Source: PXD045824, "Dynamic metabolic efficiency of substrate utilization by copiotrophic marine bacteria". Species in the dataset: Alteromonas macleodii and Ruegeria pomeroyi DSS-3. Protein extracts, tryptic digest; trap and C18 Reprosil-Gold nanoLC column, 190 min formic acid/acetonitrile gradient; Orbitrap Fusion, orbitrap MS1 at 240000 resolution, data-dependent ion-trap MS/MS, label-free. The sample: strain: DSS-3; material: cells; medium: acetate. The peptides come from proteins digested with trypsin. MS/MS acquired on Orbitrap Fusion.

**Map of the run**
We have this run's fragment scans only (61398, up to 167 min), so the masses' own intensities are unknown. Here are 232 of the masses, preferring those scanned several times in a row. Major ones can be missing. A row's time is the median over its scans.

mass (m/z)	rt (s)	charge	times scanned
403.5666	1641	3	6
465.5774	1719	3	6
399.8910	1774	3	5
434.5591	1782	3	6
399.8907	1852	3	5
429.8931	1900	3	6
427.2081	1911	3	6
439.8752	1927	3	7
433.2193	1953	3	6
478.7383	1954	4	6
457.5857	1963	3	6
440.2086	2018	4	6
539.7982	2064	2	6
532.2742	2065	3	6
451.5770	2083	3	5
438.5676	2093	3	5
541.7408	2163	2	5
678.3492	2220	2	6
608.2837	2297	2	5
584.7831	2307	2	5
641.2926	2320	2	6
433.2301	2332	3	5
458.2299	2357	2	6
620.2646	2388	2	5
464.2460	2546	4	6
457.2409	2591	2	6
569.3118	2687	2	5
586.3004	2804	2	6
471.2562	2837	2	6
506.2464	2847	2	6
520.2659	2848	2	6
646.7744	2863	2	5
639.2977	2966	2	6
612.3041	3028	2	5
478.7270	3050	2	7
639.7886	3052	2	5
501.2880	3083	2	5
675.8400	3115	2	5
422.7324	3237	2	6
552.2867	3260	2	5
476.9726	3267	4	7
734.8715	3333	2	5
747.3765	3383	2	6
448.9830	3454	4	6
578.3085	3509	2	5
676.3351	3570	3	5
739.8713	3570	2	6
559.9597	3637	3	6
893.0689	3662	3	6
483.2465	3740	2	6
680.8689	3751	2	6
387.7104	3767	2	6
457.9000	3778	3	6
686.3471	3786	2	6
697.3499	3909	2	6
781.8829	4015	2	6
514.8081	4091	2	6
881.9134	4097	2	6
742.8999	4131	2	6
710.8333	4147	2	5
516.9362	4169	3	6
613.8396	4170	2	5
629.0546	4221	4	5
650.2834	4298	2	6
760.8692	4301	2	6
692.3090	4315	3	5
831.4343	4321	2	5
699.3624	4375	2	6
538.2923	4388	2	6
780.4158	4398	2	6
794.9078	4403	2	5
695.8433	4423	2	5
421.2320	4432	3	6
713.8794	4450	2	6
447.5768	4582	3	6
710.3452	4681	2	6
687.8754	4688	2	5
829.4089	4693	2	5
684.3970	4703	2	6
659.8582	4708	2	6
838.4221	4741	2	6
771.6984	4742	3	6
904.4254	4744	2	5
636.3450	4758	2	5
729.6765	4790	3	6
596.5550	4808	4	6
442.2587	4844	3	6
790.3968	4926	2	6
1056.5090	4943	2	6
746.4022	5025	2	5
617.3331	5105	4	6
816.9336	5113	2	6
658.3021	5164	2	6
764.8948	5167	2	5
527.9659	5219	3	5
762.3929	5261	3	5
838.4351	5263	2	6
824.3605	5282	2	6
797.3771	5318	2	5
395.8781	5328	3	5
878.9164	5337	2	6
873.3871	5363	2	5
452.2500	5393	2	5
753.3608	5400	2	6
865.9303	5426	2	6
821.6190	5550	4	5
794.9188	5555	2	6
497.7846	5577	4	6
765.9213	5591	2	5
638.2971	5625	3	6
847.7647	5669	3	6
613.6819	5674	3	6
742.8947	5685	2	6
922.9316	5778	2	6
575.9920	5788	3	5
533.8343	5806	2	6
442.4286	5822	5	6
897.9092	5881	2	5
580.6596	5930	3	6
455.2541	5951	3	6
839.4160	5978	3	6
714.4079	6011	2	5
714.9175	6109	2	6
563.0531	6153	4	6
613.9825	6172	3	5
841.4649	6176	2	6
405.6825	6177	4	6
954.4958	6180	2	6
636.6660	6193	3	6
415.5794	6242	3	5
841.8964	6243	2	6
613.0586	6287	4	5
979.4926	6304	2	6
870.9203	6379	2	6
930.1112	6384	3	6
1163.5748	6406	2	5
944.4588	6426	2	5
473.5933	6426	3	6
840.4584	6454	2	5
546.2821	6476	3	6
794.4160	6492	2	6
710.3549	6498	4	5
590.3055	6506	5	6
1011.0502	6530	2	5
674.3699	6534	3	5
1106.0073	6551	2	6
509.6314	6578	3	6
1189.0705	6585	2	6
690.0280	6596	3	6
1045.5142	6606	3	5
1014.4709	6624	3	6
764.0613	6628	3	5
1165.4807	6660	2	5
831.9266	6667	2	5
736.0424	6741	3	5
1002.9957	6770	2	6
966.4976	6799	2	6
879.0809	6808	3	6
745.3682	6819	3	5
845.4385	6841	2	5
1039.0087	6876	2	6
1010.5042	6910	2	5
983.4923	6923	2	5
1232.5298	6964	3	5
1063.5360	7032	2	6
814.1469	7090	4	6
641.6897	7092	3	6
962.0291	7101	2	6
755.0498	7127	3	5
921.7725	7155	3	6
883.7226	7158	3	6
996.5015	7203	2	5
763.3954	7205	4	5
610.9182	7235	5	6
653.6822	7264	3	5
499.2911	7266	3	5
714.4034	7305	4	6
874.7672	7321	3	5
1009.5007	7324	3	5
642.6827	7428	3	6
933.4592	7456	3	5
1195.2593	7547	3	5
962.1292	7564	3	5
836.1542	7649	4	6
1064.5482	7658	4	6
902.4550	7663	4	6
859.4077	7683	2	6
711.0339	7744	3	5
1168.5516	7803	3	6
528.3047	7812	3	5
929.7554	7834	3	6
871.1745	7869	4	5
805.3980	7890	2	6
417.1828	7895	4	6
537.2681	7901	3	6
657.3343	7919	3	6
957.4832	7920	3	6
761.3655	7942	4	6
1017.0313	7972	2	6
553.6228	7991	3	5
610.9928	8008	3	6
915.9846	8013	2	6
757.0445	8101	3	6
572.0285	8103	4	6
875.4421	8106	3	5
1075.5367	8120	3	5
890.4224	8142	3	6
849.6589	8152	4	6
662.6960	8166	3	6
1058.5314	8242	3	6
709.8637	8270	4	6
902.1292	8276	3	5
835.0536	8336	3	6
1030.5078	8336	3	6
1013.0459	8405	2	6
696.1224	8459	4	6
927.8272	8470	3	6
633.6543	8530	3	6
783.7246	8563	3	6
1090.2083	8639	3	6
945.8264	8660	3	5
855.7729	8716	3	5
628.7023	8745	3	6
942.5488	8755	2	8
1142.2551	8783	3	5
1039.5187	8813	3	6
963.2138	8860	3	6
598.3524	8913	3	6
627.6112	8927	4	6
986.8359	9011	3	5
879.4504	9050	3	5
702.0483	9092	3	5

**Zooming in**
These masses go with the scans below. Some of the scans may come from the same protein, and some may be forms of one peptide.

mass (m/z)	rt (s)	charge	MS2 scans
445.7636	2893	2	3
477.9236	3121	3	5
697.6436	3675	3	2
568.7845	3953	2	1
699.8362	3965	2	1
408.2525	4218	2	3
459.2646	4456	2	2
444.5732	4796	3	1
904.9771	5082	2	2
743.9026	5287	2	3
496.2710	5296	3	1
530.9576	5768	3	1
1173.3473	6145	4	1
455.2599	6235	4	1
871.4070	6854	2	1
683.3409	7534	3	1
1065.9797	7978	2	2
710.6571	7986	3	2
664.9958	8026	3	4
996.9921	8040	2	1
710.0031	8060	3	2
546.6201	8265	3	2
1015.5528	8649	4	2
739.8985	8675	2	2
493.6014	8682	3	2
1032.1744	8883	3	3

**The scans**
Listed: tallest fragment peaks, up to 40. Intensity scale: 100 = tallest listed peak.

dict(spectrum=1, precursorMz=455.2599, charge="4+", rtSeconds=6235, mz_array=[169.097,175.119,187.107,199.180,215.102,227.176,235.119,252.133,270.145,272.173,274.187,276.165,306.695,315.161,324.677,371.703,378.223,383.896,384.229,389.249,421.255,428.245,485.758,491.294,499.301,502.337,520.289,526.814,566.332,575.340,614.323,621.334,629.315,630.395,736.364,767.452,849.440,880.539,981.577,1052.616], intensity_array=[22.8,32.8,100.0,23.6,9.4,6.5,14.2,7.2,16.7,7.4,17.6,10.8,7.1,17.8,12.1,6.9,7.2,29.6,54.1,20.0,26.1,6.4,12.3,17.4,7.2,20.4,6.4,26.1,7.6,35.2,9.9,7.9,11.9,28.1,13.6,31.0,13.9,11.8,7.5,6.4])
Matches: unassigned
Several fragments fit a peptide of similar m/z: DVPATLHQLLTR (3+, m/z 455.26): y1 at 175.12 | b2 at 215.10 | y2 at 276.17 | y3 at 389.25 | y4 at 502.34 | y5 at 630.40 | y6 at 767.45 | y7 at 880.54 | y9 at 1052.62

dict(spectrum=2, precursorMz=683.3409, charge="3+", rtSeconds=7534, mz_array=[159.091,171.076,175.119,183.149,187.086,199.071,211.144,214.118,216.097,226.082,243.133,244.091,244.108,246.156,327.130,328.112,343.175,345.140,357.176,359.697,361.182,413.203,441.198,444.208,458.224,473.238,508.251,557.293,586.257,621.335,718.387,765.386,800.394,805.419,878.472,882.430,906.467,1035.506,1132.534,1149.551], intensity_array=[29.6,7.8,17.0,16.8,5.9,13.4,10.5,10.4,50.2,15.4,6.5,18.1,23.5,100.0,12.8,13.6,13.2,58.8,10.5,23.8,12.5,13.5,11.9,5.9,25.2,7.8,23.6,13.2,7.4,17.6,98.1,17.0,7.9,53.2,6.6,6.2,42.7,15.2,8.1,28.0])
Matches:
1) TNELVGWVNETSPLFDAR	99%
Fragment assignments: Imm-W at 159.09 | y1 at 175.12 | int. PL-CO at 183.15 | b2-NH3 at 199.07 | int. PL at 211.14 | int. VN at 214.12 | b2 at 216.10 | int. NE-H2O at 226.08 | int. EL at 243.13 | int. NE at 244.09 | int. GW at 244.11 | y2 at 246.16 | b3-H2O at 327.13 | b3-NH3 at 328.11 | y3-H2O at 343.18 | b3 at 345.14 | int. NEL at 357.18 | y6^2+ at 359.70 | y3 at 361.18 | b4-NH3 at 441.20 | int. VNET at 444.21 | b4 at 458.22 | int. PLFD at 473.24 | y4 at 508.25 | b5 at 557.29 | y5 at 621.34 | y6 at 718.39 | b7 at 800.39 | y7 at 805.42 | b8-NH3 at 882.43 | y8 at 906.47 | y9 at 1035.51 | y10-NH3 at 1132.53 | y10 at 1149.55

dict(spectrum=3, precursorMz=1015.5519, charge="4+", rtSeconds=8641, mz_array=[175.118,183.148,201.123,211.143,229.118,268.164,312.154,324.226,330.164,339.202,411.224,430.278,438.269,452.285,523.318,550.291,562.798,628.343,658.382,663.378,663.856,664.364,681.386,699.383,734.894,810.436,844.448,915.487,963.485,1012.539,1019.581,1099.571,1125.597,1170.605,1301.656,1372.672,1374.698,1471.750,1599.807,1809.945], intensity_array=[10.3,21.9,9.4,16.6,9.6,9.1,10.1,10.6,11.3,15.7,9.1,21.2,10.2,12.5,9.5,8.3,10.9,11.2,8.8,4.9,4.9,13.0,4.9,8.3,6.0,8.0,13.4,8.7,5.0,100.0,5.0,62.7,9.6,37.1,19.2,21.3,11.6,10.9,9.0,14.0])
Matches: no reliable match

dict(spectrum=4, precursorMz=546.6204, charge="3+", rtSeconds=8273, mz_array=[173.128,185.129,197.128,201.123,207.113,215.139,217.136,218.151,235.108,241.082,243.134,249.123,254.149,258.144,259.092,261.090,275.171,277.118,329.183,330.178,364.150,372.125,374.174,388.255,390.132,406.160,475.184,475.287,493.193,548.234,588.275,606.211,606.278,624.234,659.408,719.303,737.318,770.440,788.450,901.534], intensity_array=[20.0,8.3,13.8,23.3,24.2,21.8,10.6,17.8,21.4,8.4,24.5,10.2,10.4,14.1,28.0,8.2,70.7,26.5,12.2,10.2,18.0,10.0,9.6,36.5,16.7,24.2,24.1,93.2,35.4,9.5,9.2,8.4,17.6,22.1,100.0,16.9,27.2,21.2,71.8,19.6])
Matches:
1) ISFEEMLELASLGAK	99%
Fragment assignments: a2 at 173.13 | int. LA at 185.13 | b2 at 201.12 | int. SF-CO at 207.11 | int. LE-CO at 215.14 | y2 at 218.15 | int. SF at 235.11 | int. EE-H2O at 241.08 | int. LE at 243.13 | int. FE-CO at 249.12 | y3-NH3 at 258.14 | int. EE at 259.09 | int. EM at 261.09 | y3 at 275.17 | int. FE at 277.12 | int. ASLG at 329.18 | b3-H2O at 330.18 | int. SFE at 364.15 | int. EEM-H2O at 372.13 | int. EML at 374.17 | y4 at 388.26 | int. EEM at 390.13 | int. FEE at 406.16 | y5 at 475.29 | int. SFEE at 493.19 | b5 at 606.28 | y7 at 659.41 | b6-H2O at 719.30 | b6 at 737.32 | y8-H2O at 770.44 | y8 at 788.45 | y9 at 901.53

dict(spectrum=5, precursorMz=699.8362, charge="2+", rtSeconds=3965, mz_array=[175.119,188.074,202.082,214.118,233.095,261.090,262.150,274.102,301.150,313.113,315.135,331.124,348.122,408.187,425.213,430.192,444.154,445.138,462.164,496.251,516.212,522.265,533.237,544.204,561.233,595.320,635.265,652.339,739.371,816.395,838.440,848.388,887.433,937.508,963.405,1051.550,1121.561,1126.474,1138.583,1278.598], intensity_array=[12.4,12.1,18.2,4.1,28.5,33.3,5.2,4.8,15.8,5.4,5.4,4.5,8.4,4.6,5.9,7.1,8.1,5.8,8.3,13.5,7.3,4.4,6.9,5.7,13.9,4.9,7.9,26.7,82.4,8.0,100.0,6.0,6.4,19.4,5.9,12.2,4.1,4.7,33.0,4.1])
Matches:
1) MESNVVSGVAYSR	99%
Fragment assignments: y1 at 175.12 | int. SN at 202.08 | int. NV at 214.12 | a2 at 233.10 | b2 at 261.09 | y2 at 262.15 | int. SNV at 301.15 | int. ESN-H2O at 313.11 | int. ESN at 331.12 | b3 at 348.12 | y3-NH3 at 408.19 | y3 at 425.21 | int. ESNV at 430.19 | b4-H2O at 444.15 | b4-NH3 at 445.14 | b4 at 462.16 | y4 at 496.25 | a5 at 533.24 | b5-NH3 at 544.20 | b5 at 561.23 | y5 at 595.32 | y6 at 652.34 | y7 at 739.37 | y8 at 838.44 | y9 at 937.51 | y10 at 1051.55 | y11-NH3 at 1121.56 | y11 at 1138.58

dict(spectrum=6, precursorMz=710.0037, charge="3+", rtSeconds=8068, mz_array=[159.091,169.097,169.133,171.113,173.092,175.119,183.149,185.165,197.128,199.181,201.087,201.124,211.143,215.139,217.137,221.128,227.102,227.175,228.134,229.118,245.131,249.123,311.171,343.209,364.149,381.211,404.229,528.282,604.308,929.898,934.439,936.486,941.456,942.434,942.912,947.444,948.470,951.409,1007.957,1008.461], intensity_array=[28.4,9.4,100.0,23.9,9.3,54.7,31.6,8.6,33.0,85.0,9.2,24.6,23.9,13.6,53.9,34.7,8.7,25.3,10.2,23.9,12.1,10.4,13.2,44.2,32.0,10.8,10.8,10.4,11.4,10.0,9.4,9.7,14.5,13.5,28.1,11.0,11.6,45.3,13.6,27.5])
Matches: unassigned

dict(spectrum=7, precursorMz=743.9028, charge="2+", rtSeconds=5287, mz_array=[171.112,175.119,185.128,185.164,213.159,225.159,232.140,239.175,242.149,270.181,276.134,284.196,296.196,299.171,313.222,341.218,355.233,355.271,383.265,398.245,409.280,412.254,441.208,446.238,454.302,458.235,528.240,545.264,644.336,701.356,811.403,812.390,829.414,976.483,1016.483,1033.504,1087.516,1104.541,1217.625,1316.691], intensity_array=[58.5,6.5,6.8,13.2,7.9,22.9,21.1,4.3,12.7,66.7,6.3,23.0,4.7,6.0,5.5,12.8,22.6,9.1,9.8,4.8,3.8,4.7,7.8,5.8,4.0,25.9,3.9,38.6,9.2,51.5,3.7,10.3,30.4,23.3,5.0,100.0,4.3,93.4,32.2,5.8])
Matches:
1) VAVIAGFQGVSPEGR	99%
Fragment assignments: b2 at 171.11 | y1 at 175.12 | int. IA at 185.13 | int. VI-CO at 185.16 | int. VI at 213.16 | y2 at 232.14 | int. IAG at 242.15 | b3 at 270.18 | int. FQ at 276.13 | int. AVI at 284.20 | int. VIAG at 341.22 | int. AVIA at 355.23 | a4 at 355.27 | b4 at 383.27 | y4-NH3 at 441.21 | b5 at 454.30 | y4 at 458.24 | y5-NH3 at 528.24 | y5 at 545.26 | y6 at 644.34 | y7 at 701.36 | y8-H2O at 811.40 | y8-NH3 at 812.39 | y8 at 829.41 | y9 at 976.48 | y10-NH3 at 1016.48 | y10 at 1033.50 | y11-NH3 at 1087.52 | y11 at 1104.54 | y12 at 1217.63 | y13 at 1316.69

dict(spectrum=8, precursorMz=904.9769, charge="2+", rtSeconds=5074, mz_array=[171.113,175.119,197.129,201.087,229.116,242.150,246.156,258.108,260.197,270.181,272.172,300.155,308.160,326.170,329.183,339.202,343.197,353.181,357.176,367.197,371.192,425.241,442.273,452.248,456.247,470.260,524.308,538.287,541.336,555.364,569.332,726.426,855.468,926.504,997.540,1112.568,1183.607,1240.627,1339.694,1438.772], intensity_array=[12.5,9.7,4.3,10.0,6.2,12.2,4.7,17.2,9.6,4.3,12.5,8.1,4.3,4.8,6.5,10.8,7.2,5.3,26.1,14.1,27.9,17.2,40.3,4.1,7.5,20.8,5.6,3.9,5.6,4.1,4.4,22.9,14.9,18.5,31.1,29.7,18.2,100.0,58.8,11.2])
Matches:
1) LGAEVVGADAAEGNLPVAR	99%
Fragment assignments: b2 at 171.11 | y1 at 175.12 | int. PV at 197.13 | int. AE at 201.09 | int. EV at 229.12 | b3 at 242.15 | y2 at 246.16 | int. GAE at 258.11 | int. AEV at 300.16 | a4 at 343.20 | b4-H2O at 353.18 | int. GAEV at 357.18 | b4 at 371.19 | y4 at 442.27 | b5-H2O at 452.25 | b5 at 470.26 | a6 at 541.34 | y5 at 555.36 | b6 at 569.33 | y7 at 726.43 | y8 at 855.47 | y9 at 926.50 | y10 at 997.54 | y11 at 1112.57 | y12 at 1183.61 | y13 at 1240.63 | y14 at 1339.69 | y15 at 1438.77

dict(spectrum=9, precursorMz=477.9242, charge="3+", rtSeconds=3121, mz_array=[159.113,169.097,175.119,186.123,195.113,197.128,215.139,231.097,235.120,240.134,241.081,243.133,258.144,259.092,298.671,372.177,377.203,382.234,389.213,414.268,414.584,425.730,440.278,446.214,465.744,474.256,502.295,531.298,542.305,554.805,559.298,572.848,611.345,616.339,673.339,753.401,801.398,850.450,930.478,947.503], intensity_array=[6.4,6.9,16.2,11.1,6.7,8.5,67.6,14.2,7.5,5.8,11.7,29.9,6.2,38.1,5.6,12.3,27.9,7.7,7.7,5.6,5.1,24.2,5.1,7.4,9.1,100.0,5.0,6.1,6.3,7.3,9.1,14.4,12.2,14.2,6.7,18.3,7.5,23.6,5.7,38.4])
Matches:
1) IEEIPPHNINQK	99%
Fragment assignments: y3^2+ at 195.11 | a2 at 215.14 | int. EE-CO at 231.10 | int. PH at 235.12 | int. EE-H2O at 241.08 | b2 at 243.13 | y2-NH3 at 258.14 | int. EE at 259.09 | b3 at 372.18 | y6^2+ at 377.20 | y3 at 389.21 | y7^2+ at 425.73 | int. PPHN at 446.21 | b8^2+ at 465.74 | y8^2+ at 474.26 | y4 at 502.30 | int. PPHNI at 559.30 | y5 at 616.34 | int. PPHNIN at 673.34 | y6 at 753.40 | y7 at 850.45 | b8 at 930.48 | y8 at 947.50

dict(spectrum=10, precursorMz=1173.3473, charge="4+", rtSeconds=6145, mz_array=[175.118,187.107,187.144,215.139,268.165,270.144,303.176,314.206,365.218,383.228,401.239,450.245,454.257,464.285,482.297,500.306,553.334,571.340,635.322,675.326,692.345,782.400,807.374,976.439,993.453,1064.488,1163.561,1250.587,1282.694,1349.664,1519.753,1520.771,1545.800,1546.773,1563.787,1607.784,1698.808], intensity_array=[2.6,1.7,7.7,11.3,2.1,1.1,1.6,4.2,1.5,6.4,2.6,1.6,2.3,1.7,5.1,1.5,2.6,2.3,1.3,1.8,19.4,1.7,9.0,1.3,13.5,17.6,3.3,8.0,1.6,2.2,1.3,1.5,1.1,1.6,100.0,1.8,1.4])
Matches: unassigned

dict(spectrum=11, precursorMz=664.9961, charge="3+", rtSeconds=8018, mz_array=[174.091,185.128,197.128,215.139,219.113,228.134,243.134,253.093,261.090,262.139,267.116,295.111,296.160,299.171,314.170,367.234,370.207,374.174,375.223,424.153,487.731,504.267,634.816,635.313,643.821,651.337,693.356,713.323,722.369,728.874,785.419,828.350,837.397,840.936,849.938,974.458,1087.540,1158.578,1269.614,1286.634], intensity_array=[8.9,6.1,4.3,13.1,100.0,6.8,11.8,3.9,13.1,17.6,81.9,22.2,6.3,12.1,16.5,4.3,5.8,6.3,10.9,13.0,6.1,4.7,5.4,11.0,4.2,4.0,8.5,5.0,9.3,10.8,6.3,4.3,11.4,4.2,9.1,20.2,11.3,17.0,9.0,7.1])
Matches:
1) YMELAVQALHDAFELDK	99%
Fragment assignments: int. LA at 185.13 | int. EL-CO at 215.14 | int. AF at 219.11 | int. VQ at 228.13 | int. EL at 243.13 | int. HD at 253.09 | int. ME at 261.09 | y2 at 262.14 | a2 at 267.12 | b2 at 295.11 | int. ELA-H2O at 296.16 | int. AVQ at 299.17 | int. ELA at 314.17 | int. AVQA at 370.21 | int. MEL at 374.17 | y3 at 375.22 | b3 at 424.15 | y8^2+ at 487.73 | y4 at 504.27 | y11-H2O^2+ at 634.82 | y11-NH3^2+ at 635.31 | y11^2+ at 643.82 | y5 at 651.34 | y12^2+ at 693.36 | y6 at 722.37 | y13^2+ at 728.87 | y14^2+ at 785.42 | y7 at 837.40 | y15-H2O^2+ at 840.94 | y15^2+ at 849.94 | y8 at 974.46 | y9 at 1087.54 | y10 at 1158.58 | y11-NH3 at 1269.61 | y11 at 1286.63

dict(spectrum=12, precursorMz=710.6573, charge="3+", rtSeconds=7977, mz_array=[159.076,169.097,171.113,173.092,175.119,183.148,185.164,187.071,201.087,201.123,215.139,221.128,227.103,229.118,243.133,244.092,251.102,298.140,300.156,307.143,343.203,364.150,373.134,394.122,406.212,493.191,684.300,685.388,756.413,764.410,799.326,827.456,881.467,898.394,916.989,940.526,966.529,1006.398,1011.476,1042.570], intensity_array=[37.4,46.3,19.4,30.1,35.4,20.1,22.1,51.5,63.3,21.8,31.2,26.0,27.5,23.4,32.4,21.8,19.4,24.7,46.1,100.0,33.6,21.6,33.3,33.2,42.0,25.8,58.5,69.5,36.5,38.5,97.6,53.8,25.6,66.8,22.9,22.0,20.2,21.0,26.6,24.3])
Matches:
1) DAGELEFEDLLVDYDVC[+57.0215]K	99%
Fragment assignments: a2 at 159.08 | b2 at 187.07 | b3 at 244.09 | int. GEL at 300.16 | y2 at 307.14 | b4 at 373.13 | int. DYD at 394.12 | y3 at 406.21 | int. VDYD at 493.19 | y5 at 684.30 | y6 at 799.33 | y7 at 898.39 | b9 at 1006.40 | y8 at 1011.48

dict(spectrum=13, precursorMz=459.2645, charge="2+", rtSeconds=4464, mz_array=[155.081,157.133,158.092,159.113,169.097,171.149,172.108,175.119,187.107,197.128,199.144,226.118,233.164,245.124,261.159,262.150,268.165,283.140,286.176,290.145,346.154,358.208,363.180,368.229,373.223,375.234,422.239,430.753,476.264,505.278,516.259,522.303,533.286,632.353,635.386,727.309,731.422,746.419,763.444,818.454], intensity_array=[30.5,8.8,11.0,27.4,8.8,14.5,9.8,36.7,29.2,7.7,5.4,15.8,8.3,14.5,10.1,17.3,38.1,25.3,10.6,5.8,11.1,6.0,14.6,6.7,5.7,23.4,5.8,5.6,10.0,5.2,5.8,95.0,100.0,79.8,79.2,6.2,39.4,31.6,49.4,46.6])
Matches:
1) VSVVGIGMR	99%
Fragment assignments: y1-NH3 at 158.09 | a2 at 159.11 | b2-H2O at 169.10 | int. VV-CO at 171.15 | y1 at 175.12 | b2 at 187.11 | int. VV at 199.14 | b3-H2O at 268.17 | b3 at 286.18 | y3-NH3 at 346.15 | y3 at 363.18 | y4 at 476.26 | y5-NH3 at 516.26 | y5 at 533.29 | y6 at 632.35 | y7 at 731.42 | y8 at 818.45

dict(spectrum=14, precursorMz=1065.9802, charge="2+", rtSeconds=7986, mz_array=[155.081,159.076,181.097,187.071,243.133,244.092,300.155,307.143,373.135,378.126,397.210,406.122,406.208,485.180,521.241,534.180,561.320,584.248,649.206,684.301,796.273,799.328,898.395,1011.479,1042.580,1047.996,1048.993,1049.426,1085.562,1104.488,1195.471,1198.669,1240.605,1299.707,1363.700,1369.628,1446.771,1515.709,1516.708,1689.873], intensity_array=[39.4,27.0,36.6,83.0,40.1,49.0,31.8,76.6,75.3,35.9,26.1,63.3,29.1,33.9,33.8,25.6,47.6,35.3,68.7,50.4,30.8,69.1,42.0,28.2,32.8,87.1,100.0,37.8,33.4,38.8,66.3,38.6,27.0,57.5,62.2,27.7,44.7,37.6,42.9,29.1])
Matches:
1) DAGELEFEDLLVDYDVC[+57.0215]K at M+1	99%
Fragment assignments: a2 at 159.08 | b2 at 187.07 | b3 at 244.09 | int. GEL at 300.16 | y2 at 307.14 | b4 at 373.14 | y3 at 406.21 | y4 at 521.24 | y5 at 684.30 | y6 at 799.33 | y7 at 898.40 | y8 at 1011.48 | y12 at 1515.71 | y12 13C at 1516.71

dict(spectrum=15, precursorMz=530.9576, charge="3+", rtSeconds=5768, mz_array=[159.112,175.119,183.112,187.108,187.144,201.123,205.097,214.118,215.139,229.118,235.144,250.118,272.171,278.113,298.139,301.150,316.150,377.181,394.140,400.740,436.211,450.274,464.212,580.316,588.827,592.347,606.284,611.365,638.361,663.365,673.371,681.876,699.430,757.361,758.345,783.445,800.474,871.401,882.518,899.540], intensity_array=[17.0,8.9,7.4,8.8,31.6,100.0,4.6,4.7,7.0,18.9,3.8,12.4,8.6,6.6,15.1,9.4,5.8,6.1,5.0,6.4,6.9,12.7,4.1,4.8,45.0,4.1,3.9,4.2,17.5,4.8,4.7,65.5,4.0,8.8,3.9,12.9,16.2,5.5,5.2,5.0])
Matches:
1) DLSVNYVTASLRPR	99%
Fragment assignments: int. SV-CO at 159.11 | y1 at 175.12 | int. SV at 187.11 | a2 at 201.12 | int. VN at 214.12 | b2 at 229.12 | int. NY-CO at 250.12 | y2 at 272.17 | int. NY at 278.11 | b3-H2O at 298.14 | int. SVN at 301.15 | b3 at 316.15 | int. VNY at 377.18 | y7^2+ at 400.74 | y8^2+ at 450.27 | int. SVNY at 464.21 | y10-NH3^2+ at 580.32 | y10^2+ at 588.83 | y5-NH3 at 611.37 | y11^2+ at 638.36 | y12^2+ at 681.88 | y6 at 699.43 | y7-NH3 at 783.45 | y7 at 800.47 | y8-NH3 at 882.52 | y8 at 899.54

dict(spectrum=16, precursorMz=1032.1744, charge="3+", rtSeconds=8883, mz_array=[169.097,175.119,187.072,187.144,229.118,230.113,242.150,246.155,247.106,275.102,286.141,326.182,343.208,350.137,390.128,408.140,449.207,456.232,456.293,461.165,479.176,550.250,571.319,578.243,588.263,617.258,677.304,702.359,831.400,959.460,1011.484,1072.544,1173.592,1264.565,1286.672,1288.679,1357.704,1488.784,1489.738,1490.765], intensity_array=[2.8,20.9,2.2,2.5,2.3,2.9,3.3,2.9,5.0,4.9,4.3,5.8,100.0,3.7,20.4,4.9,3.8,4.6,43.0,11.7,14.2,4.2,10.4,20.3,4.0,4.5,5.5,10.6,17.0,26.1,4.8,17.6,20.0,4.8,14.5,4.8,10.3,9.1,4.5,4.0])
Matches:
1) EYDAVVSSGENITAGLMALTLQEMDIPAR	99%
Fragment assignments: int. PA at 169.10 | y1 at 175.12 | int. DA at 187.07 | int. DI at 229.12 | int. TAG at 230.11 | int. LQ at 242.15 | y2 at 246.16 | b2-H2O at 275.10 | int. DAV at 286.14 | y3-NH3 at 326.18 | y3 at 343.21 | int. YDA at 350.14 | b3-H2O at 390.13 | b3 at 408.14 | y4 at 456.29 | b4-H2O at 461.17 | b4 at 479.18 | a5 at 550.25 | y5 at 571.32 | b5 at 578.24 | y6 at 702.36 | y7 at 831.40 | y8 at 959.46 | y9 at 1072.54 | y10 at 1173.59 | b12 at 1264.57 | y11 at 1286.67 | y12 at 1357.70

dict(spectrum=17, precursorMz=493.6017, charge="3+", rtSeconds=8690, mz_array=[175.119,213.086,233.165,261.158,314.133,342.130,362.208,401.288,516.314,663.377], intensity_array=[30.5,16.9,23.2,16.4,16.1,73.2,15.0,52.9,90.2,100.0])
Matches:
1) FITPDELFDLLR	99%
Fragment assignments: y1 at 175.12 | int. PD at 213.09 | a2 at 233.17 | b2 at 261.16 | int. TPD at 314.13 | int. PDE at 342.13 | b3 at 362.21 | y3 at 401.29 | y4 at 516.31 | y5 at 663.38

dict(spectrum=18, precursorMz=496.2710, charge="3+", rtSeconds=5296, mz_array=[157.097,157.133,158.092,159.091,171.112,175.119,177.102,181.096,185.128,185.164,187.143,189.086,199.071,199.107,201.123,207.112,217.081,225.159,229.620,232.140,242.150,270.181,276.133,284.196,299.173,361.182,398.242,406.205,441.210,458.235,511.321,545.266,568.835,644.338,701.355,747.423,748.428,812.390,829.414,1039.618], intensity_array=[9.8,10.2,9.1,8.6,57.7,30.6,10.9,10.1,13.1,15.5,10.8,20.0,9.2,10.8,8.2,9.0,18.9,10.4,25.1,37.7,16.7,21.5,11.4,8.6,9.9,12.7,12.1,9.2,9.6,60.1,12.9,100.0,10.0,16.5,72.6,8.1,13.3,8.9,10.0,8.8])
The same neutral mass as scan 7, in a different charge state and at about the same time. Shared peaks include scan 7's b3, y1, y2, y4, y5, y6, y7 and y8.
Matches:
1) VAVIAGFQGVSPEGR	99%
Fragment assignments: int. GV at 157.10 | int. IA-CO at 157.13 | y1-NH3 at 158.09 | b2 at 171.11 | y1 at 175.12 | y3^2+ at 181.10 | int. IA at 185.13 | y4^2+ at 229.62 | y2 at 232.14 | int. IAG at 242.15 | b3 at 270.18 | int. FQ at 276.13 | int. AVI at 284.20 | y3 at 361.18 | y8-H2O^2+ at 406.21 | y4-NH3 at 441.21 | y4 at 458.24 | b6 at 511.32 | y5 at 545.27 | y6 at 644.34 | y7 at 701.36 | y8-NH3 at 812.39 | y8 at 829.41

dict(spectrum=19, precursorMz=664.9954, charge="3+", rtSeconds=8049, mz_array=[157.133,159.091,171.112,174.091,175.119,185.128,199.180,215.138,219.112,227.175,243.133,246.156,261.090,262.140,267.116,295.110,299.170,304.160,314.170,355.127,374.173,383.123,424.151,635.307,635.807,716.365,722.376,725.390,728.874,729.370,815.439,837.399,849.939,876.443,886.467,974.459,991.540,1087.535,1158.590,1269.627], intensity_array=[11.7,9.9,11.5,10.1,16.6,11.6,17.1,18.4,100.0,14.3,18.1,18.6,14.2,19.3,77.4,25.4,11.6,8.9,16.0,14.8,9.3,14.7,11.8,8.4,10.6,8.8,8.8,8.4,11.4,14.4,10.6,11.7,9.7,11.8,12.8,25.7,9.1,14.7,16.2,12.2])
Same precursor as scan 11. Recurring here: that scan's y2, y6, y7, y8, y9, y10, y13^2+ and y15^2+.
Matches:
1) YMELAVQALHDAFELDK	99%
Fragment assignments: y2 at 262.14 | a2 at 267.12 | b2 at 295.11 | int. AVQ at 299.17 | int. ELA at 314.17 | int. MEL at 374.17 | b3 at 424.15 | y11-NH3^2+ at 635.31 | y11-NH3^2+ 13C at 635.81 | y6 at 722.38 | y13^2+ at 728.87 | y13^2+ 13C at 729.37 | y7 at 837.40 | y15^2+ at 849.94 | y8 at 974.46 | y9 at 1087.54 | y10 at 1158.59 | y11-NH3 at 1269.63

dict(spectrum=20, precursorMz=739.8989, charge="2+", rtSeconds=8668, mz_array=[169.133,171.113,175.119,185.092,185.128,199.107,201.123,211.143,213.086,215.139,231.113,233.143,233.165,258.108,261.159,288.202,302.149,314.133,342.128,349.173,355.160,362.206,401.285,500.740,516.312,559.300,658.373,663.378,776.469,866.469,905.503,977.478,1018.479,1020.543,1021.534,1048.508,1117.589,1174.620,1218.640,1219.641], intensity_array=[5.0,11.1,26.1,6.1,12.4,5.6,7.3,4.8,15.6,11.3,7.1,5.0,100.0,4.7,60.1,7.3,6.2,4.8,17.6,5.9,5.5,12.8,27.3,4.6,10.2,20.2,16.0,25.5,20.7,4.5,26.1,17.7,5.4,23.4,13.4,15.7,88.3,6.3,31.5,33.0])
The same neutral mass as scan 17, at another charge and at about the same time. The peaks in common include scan 17's b2, b3, y1, y3, y4 and y5.
Matches:
1) FITPDELFDLLR	99%
Fragment assignments: int. TP-CO at 171.11 | y1 at 175.12 | int. PD-CO at 185.09 | int. TP at 199.11 | int. PD at 213.09 | int. IT at 215.14 | a2 at 233.17 | b2 at 261.16 | y2 at 288.20 | int. TPD at 314.13 | int. PDE at 342.13 | b3 at 362.21 | y3 at 401.29 | y4 at 516.31 | y9^2+ at 559.30 | y5 at 663.38 | y6 at 776.47 | y7 at 905.50 | y8 at 1020.54 | y9 at 1117.59 | y10 at 1218.64 | y10 13C at 1219.64

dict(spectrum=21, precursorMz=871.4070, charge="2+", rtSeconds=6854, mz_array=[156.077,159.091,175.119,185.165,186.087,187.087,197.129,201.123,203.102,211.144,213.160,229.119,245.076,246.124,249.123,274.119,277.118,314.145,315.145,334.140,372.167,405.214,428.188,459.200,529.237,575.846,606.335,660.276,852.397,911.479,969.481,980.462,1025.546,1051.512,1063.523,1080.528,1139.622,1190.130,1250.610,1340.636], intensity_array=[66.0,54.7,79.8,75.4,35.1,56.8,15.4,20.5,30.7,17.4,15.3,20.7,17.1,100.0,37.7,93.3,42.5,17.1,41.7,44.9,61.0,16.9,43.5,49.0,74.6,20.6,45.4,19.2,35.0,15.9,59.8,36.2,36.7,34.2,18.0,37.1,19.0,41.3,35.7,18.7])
Matches:
1) SWQGWQVPLMTNSAH	99%
Fragment assignments: y1 at 156.08 | Imm-W at 159.09 | int. QG at 186.09 | int. VP at 197.13 | int. PL at 211.14 | a2 at 246.12 | b2 at 274.12 | y3 at 314.15 | int. WQ at 315.15 | int. WQG at 372.17 | y4 at 428.19 | b4 at 459.20 | y5 at 529.24 | y6 at 660.28 | y8-H2O at 852.40 | y9 at 969.48 | y10-NH3 at 1080.53 | y12 at 1340.64

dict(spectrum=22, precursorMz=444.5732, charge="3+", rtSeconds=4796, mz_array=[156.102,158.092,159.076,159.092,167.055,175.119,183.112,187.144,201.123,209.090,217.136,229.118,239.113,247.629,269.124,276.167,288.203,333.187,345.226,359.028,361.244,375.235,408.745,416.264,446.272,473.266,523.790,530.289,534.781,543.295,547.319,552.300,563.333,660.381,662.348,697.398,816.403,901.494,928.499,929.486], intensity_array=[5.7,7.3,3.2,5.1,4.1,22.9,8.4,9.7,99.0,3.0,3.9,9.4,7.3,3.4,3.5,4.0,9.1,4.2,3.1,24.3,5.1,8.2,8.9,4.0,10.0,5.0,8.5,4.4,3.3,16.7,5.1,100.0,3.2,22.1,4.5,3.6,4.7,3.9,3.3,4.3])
Matches:
1) DLGTERPFAGLR	99%
Fragment assignments: y1-NH3 at 158.09 | int. GT at 159.08 | y1 at 175.12 | a2 at 201.12 | b2 at 229.12 | y2 at 288.20 | y3 at 345.23 | y7^2+ at 408.75 | y4 at 416.26 | y8^2+ at 473.27 | y9^2+ at 523.79 | y10-H2O^2+ at 543.30 | y10^2+ at 552.30 | y5 at 563.33 | y6 at 660.38 | y8-NH3 at 928.50

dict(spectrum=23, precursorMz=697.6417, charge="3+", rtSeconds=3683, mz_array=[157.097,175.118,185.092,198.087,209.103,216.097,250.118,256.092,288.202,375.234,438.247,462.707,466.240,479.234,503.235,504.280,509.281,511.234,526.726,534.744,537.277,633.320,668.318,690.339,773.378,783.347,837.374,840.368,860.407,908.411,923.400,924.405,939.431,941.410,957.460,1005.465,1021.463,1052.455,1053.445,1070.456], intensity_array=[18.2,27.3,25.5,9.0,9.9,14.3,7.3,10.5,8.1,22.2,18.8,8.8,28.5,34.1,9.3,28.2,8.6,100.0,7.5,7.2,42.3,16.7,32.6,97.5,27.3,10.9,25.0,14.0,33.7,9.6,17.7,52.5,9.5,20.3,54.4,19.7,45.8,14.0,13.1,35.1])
Matches: no peptide assigned
Several fragments fit a peptide of similar m/z: GSALHAM[+15.9949]NGTEPSMGEESIR (3+, m/z 697.31): y1 at 175.12 | b3 at 216.10 | y2 at 288.20 | y3 at 375.23 | b5 at 466.24 | y4 at 504.28 | b6 at 537.28 | y5 at 633.32 | y6 at 690.34 | y8 at 908.41 | y9 at 1005.47

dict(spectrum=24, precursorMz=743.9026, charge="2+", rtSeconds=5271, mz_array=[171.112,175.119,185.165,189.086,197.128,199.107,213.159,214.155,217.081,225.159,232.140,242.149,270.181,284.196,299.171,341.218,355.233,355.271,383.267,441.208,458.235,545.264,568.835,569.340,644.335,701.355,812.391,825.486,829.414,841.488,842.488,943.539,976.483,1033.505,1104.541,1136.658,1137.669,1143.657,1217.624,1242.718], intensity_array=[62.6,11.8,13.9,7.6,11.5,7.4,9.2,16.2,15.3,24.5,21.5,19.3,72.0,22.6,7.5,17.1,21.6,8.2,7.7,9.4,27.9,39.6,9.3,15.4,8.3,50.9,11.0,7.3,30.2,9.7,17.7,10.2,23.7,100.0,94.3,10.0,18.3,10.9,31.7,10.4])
The same precursor as scan 7 and at about the same time. Shared peaks include that scan's y5, y6, y7, y8, y9, y10, y11 and y12.
Matches:
1) VAVIAGFQGVSPEGR	99%
Fragment assignments: b2 at 171.11 | y1 at 175.12 | int. VI-CO at 185.17 | int. VI at 213.16 | y2 at 232.14 | int. IAG at 242.15 | b3 at 270.18 | int. AVI at 284.20 | int. VIAG at 341.22 | int. AVIA at 355.23 | a4 at 355.27 | b4 at 383.27 | y4-NH3 at 441.21 | y4 at 458.24 | y5 at 545.26 | y6 at 644.34 | y7 at 701.36 | y8-NH3 at 812.39 | y8 at 829.41 | y9 at 976.48 | y10 at 1033.51 | y11 at 1104.54 | y12 at 1217.62

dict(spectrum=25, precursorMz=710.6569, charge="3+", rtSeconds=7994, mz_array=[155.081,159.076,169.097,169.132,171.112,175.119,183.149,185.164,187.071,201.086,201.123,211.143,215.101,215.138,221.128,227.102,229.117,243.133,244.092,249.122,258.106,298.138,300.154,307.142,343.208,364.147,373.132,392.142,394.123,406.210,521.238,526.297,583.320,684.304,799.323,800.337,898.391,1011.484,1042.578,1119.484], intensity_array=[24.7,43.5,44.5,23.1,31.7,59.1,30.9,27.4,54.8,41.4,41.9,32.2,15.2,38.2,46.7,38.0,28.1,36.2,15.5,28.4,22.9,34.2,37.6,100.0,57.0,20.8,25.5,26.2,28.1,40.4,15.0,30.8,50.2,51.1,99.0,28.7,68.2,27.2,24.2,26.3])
The same precursor as scan 12 and at about the same time. Recurring here: scan 12's b3, b4, y2, y3, y5, y6, y7 and y8.
Matches:
1) DAGELEFEDLLVDYDVC[+57.0215]K	99%
Fragment assignments: a2 at 159.08 | b2 at 187.07 | b3 at 244.09 | int. AGE at 258.11 | int. GEL at 300.15 | y2 at 307.14 | b4 at 373.13 | int. FED at 392.14 | int. DYD at 394.12 | y3 at 406.21 | y4 at 521.24 | y5 at 684.30 | y6 at 799.32 | y7 at 898.39 | y8 at 1011.48 | b10 at 1119.48

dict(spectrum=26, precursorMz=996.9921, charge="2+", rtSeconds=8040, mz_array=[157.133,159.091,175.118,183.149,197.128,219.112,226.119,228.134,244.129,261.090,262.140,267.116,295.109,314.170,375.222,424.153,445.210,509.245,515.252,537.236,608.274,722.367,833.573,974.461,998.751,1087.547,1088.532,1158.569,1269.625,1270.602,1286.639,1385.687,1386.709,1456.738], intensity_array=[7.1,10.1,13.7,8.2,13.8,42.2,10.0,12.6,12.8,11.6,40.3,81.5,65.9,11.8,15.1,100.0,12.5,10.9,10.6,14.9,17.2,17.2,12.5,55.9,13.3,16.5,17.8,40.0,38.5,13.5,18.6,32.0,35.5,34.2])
The same neutral mass as scan 11, in a different charge state and at about the same time. Recurring here: scan 11's b3, y2, y3, y6, y8, y9, y10 and y11.
Matches:
1) YMELAVQALHDAFELDK	99%
Fragment assignments: int. AF at 219.11 | int. VQ at 228.13 | y2-H2O at 244.13 | int. ME at 261.09 | y2 at 262.14 | a2 at 267.12 | b2 at 295.11 | int. ELA at 314.17 | y3 at 375.22 | b3 at 424.15 | int. MELA at 445.21 | a4 at 509.25 | b4 at 537.24 | b5 at 608.27 | y6 at 722.37 | y8 at 974.46 | y9 at 1087.55 | y10 at 1158.57 | y11-NH3 at 1269.63 | y11 at 1286.64 | y12 at 1385.69 | y13 at 1456.74

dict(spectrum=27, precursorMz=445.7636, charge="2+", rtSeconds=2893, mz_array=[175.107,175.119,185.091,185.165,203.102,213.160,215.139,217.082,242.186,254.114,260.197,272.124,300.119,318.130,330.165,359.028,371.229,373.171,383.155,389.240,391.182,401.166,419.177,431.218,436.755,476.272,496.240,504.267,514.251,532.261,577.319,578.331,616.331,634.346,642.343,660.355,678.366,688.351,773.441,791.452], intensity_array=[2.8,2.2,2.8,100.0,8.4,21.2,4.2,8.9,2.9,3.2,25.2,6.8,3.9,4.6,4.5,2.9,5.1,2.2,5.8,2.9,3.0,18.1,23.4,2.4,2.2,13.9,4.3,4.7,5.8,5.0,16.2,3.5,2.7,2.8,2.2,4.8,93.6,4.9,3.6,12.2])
Matches:
1) VITTSEIK	99%
Fragment assignments: int. TT-CO at 175.11 | int. TT-H2O at 185.09 | a2 at 185.17 | int. TT at 203.10 | b2 at 213.16 | int. IT at 215.14 | int. SE at 217.08 | y2-H2O at 242.19 | y2 at 260.20 | int. TSE-H2O at 300.12 | int. TSE at 318.13 | int. SEI at 330.17 | y3-H2O at 371.23 | y3 at 389.24 | int. TTSE at 419.18 | precursor-H2O^2+ at 436.76 | y4 at 476.27 | y5 at 577.32 | y6-H2O at 660.36 | y6 at 678.37 | y7-H2O at 773.44 | y7 at 791.45

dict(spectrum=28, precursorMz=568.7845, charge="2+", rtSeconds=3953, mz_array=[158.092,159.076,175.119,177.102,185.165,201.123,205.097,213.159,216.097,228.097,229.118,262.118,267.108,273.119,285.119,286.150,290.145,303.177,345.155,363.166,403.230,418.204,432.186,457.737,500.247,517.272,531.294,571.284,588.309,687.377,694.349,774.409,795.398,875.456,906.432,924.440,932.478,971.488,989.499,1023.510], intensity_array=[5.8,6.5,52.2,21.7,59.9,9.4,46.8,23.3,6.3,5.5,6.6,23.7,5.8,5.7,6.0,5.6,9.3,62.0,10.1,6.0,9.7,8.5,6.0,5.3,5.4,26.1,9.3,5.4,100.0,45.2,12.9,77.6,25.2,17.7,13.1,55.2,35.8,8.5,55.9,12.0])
Matches:
1) FGGTSVANLDR	90%
Fragment assignments: y1-NH3 at 158.09 | int. GT at 159.08 | y1 at 175.12 | a2 at 177.10 | int. LD-CO at 201.12 | b2 at 205.10 | int. GGT at 216.10 | int. LD at 229.12 | b3 at 262.12 | y2-NH3 at 273.12 | y2 at 290.15 | b4-H2O at 345.16 | b4 at 363.17 | y3 at 403.23 | b5-H2O at 432.19 | y9-H2O^2+ at 457.74 | y4-NH3 at 500.25 | y4 at 517.27 | y5-NH3 at 571.28 | y5 at 588.31 | y6 at 687.38 | y7 at 774.41 | y8 at 875.46 | y9 at 932.48 | y10-H2O at 971.49 | y10 at 989.50
Likely also present: IVETYLDQR (2+, m/z 568.80): b2 at 213.16 | y2 at 303.18 | y3 at 418.20 | y5 at 694.35 | y6 at 795.40 | y7 at 924.44 | y8 at 1023.51

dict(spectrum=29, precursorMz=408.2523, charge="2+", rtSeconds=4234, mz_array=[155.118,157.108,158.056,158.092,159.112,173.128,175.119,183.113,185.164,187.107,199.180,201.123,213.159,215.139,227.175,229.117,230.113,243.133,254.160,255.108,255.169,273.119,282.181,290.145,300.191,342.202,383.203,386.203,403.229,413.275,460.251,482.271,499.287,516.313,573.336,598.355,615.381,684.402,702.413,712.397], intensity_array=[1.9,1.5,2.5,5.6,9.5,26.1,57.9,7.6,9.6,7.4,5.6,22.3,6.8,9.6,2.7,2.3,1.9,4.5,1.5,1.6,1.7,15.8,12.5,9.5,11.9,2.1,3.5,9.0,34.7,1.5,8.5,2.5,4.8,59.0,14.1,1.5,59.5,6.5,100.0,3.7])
Matches:
1) ISVLIDR	99%
Fragment assignments: y1-H2O at 157.11 | y1-NH3 at 158.09 | int. SV-CO at 159.11 | a2 at 173.13 | y1 at 175.12 | b2-H2O at 183.11 | int. VL-CO at 185.16 | int. SV at 187.11 | int. LI-CO at 199.18 | b2 at 201.12 | int. VL at 213.16 | int. LI at 227.18 | int. ID at 229.12 | y2-NH3 at 273.12 | b3-H2O at 282.18 | y2 at 290.15 | b3 at 300.19 | int. LID at 342.20 | y3-NH3 at 386.20 | y3 at 403.23 | b4 at 413.28 | y4-NH3 at 499.29 | y4 at 516.31 | y5-NH3 at 598.36 | y5 at 615.38 | y6-H2O at 684.40 | y6 at 702.41

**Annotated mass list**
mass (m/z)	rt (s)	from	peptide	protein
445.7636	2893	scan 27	VITTSEIK	Aspartokinase (Q5LP17)
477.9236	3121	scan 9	IEEIPPHNINQK	Aspartokinase (Q5LP17)
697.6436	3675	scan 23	unlabelled	-
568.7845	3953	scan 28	FGGTSVANLDR	Aspartokinase (Q5LP17)
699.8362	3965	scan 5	MESNVVSGVAYSR	Aspartokinase (Q5LP17)
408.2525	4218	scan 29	ISVLIDR	Aspartokinase (Q5LP17)
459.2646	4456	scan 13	VSVVGIGMR	Aspartokinase (Q5LP17)
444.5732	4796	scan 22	DLGTERPFAGLR	ubiG
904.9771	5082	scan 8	LGAEVVGADAAEGNLPVAR	ubiG
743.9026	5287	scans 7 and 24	VAVIAGFQGVSPEGR	Aspartokinase (Q5LP17)
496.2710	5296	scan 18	VAVIAGFQGVSPEGR	Aspartokinase (Q5LP17)
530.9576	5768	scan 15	DLSVNYVTASLRPR	ubiG
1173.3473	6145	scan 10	unlabelled	-
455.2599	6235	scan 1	unlabelled	-
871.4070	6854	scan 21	SWQGWQVPLMTNSAH	Aspartokinase (Q5LP17)
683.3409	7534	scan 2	TNELVGWVNETSPLFDAR	Aspartokinase (Q5LP17)
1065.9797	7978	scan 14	DAGELEFEDLLVDYDVC[+57.0215]K at M+1	Aspartokinase (Q5LP17)
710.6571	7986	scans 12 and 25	DAGELEFEDLLVDYDVC[+57.0215]K	Aspartokinase (Q5LP17)
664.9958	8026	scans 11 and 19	YMELAVQALHDAFELDK	Aspartokinase (Q5LP17)
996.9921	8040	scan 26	YMELAVQALHDAFELDK	Aspartokinase (Q5LP17)
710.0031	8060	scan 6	unlabelled	-
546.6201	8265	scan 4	ISFEEMLELASLGAK	Aspartokinase (Q5LP17)
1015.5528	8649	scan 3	unlabelled	-
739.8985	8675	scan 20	FITPDELFDLLR	ubiG
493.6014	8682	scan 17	FITPDELFDLLR	ubiG
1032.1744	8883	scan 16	EYDAVVSSGENITAGLMALTLQEMDIPAR	Aspartokinase (Q5LP17)

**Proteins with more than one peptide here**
- Scans 2, 4, 5, 7, 9, 11, 12, 13, 14, 16, 18, 19, 21, 24, 25, 26, 27, 28 and 29: 13 peptides of Aspartokinase (SPO3035, Q5LP17). These scans cover residues 8-18, 47-108, 113-124, 131-145, 196-210, 251-263, 330-356, 378-392 and 394-410 of its 412 residues.
- Scans 8, 15, 17, 20 and 22: 4 peptides of Ubiquinone biosynthesis O-methyltransferase (ubiG, Q5LWM6). These scans cover residues 55-66, 84-102, 197-208 and 235-248 of its 248 residues.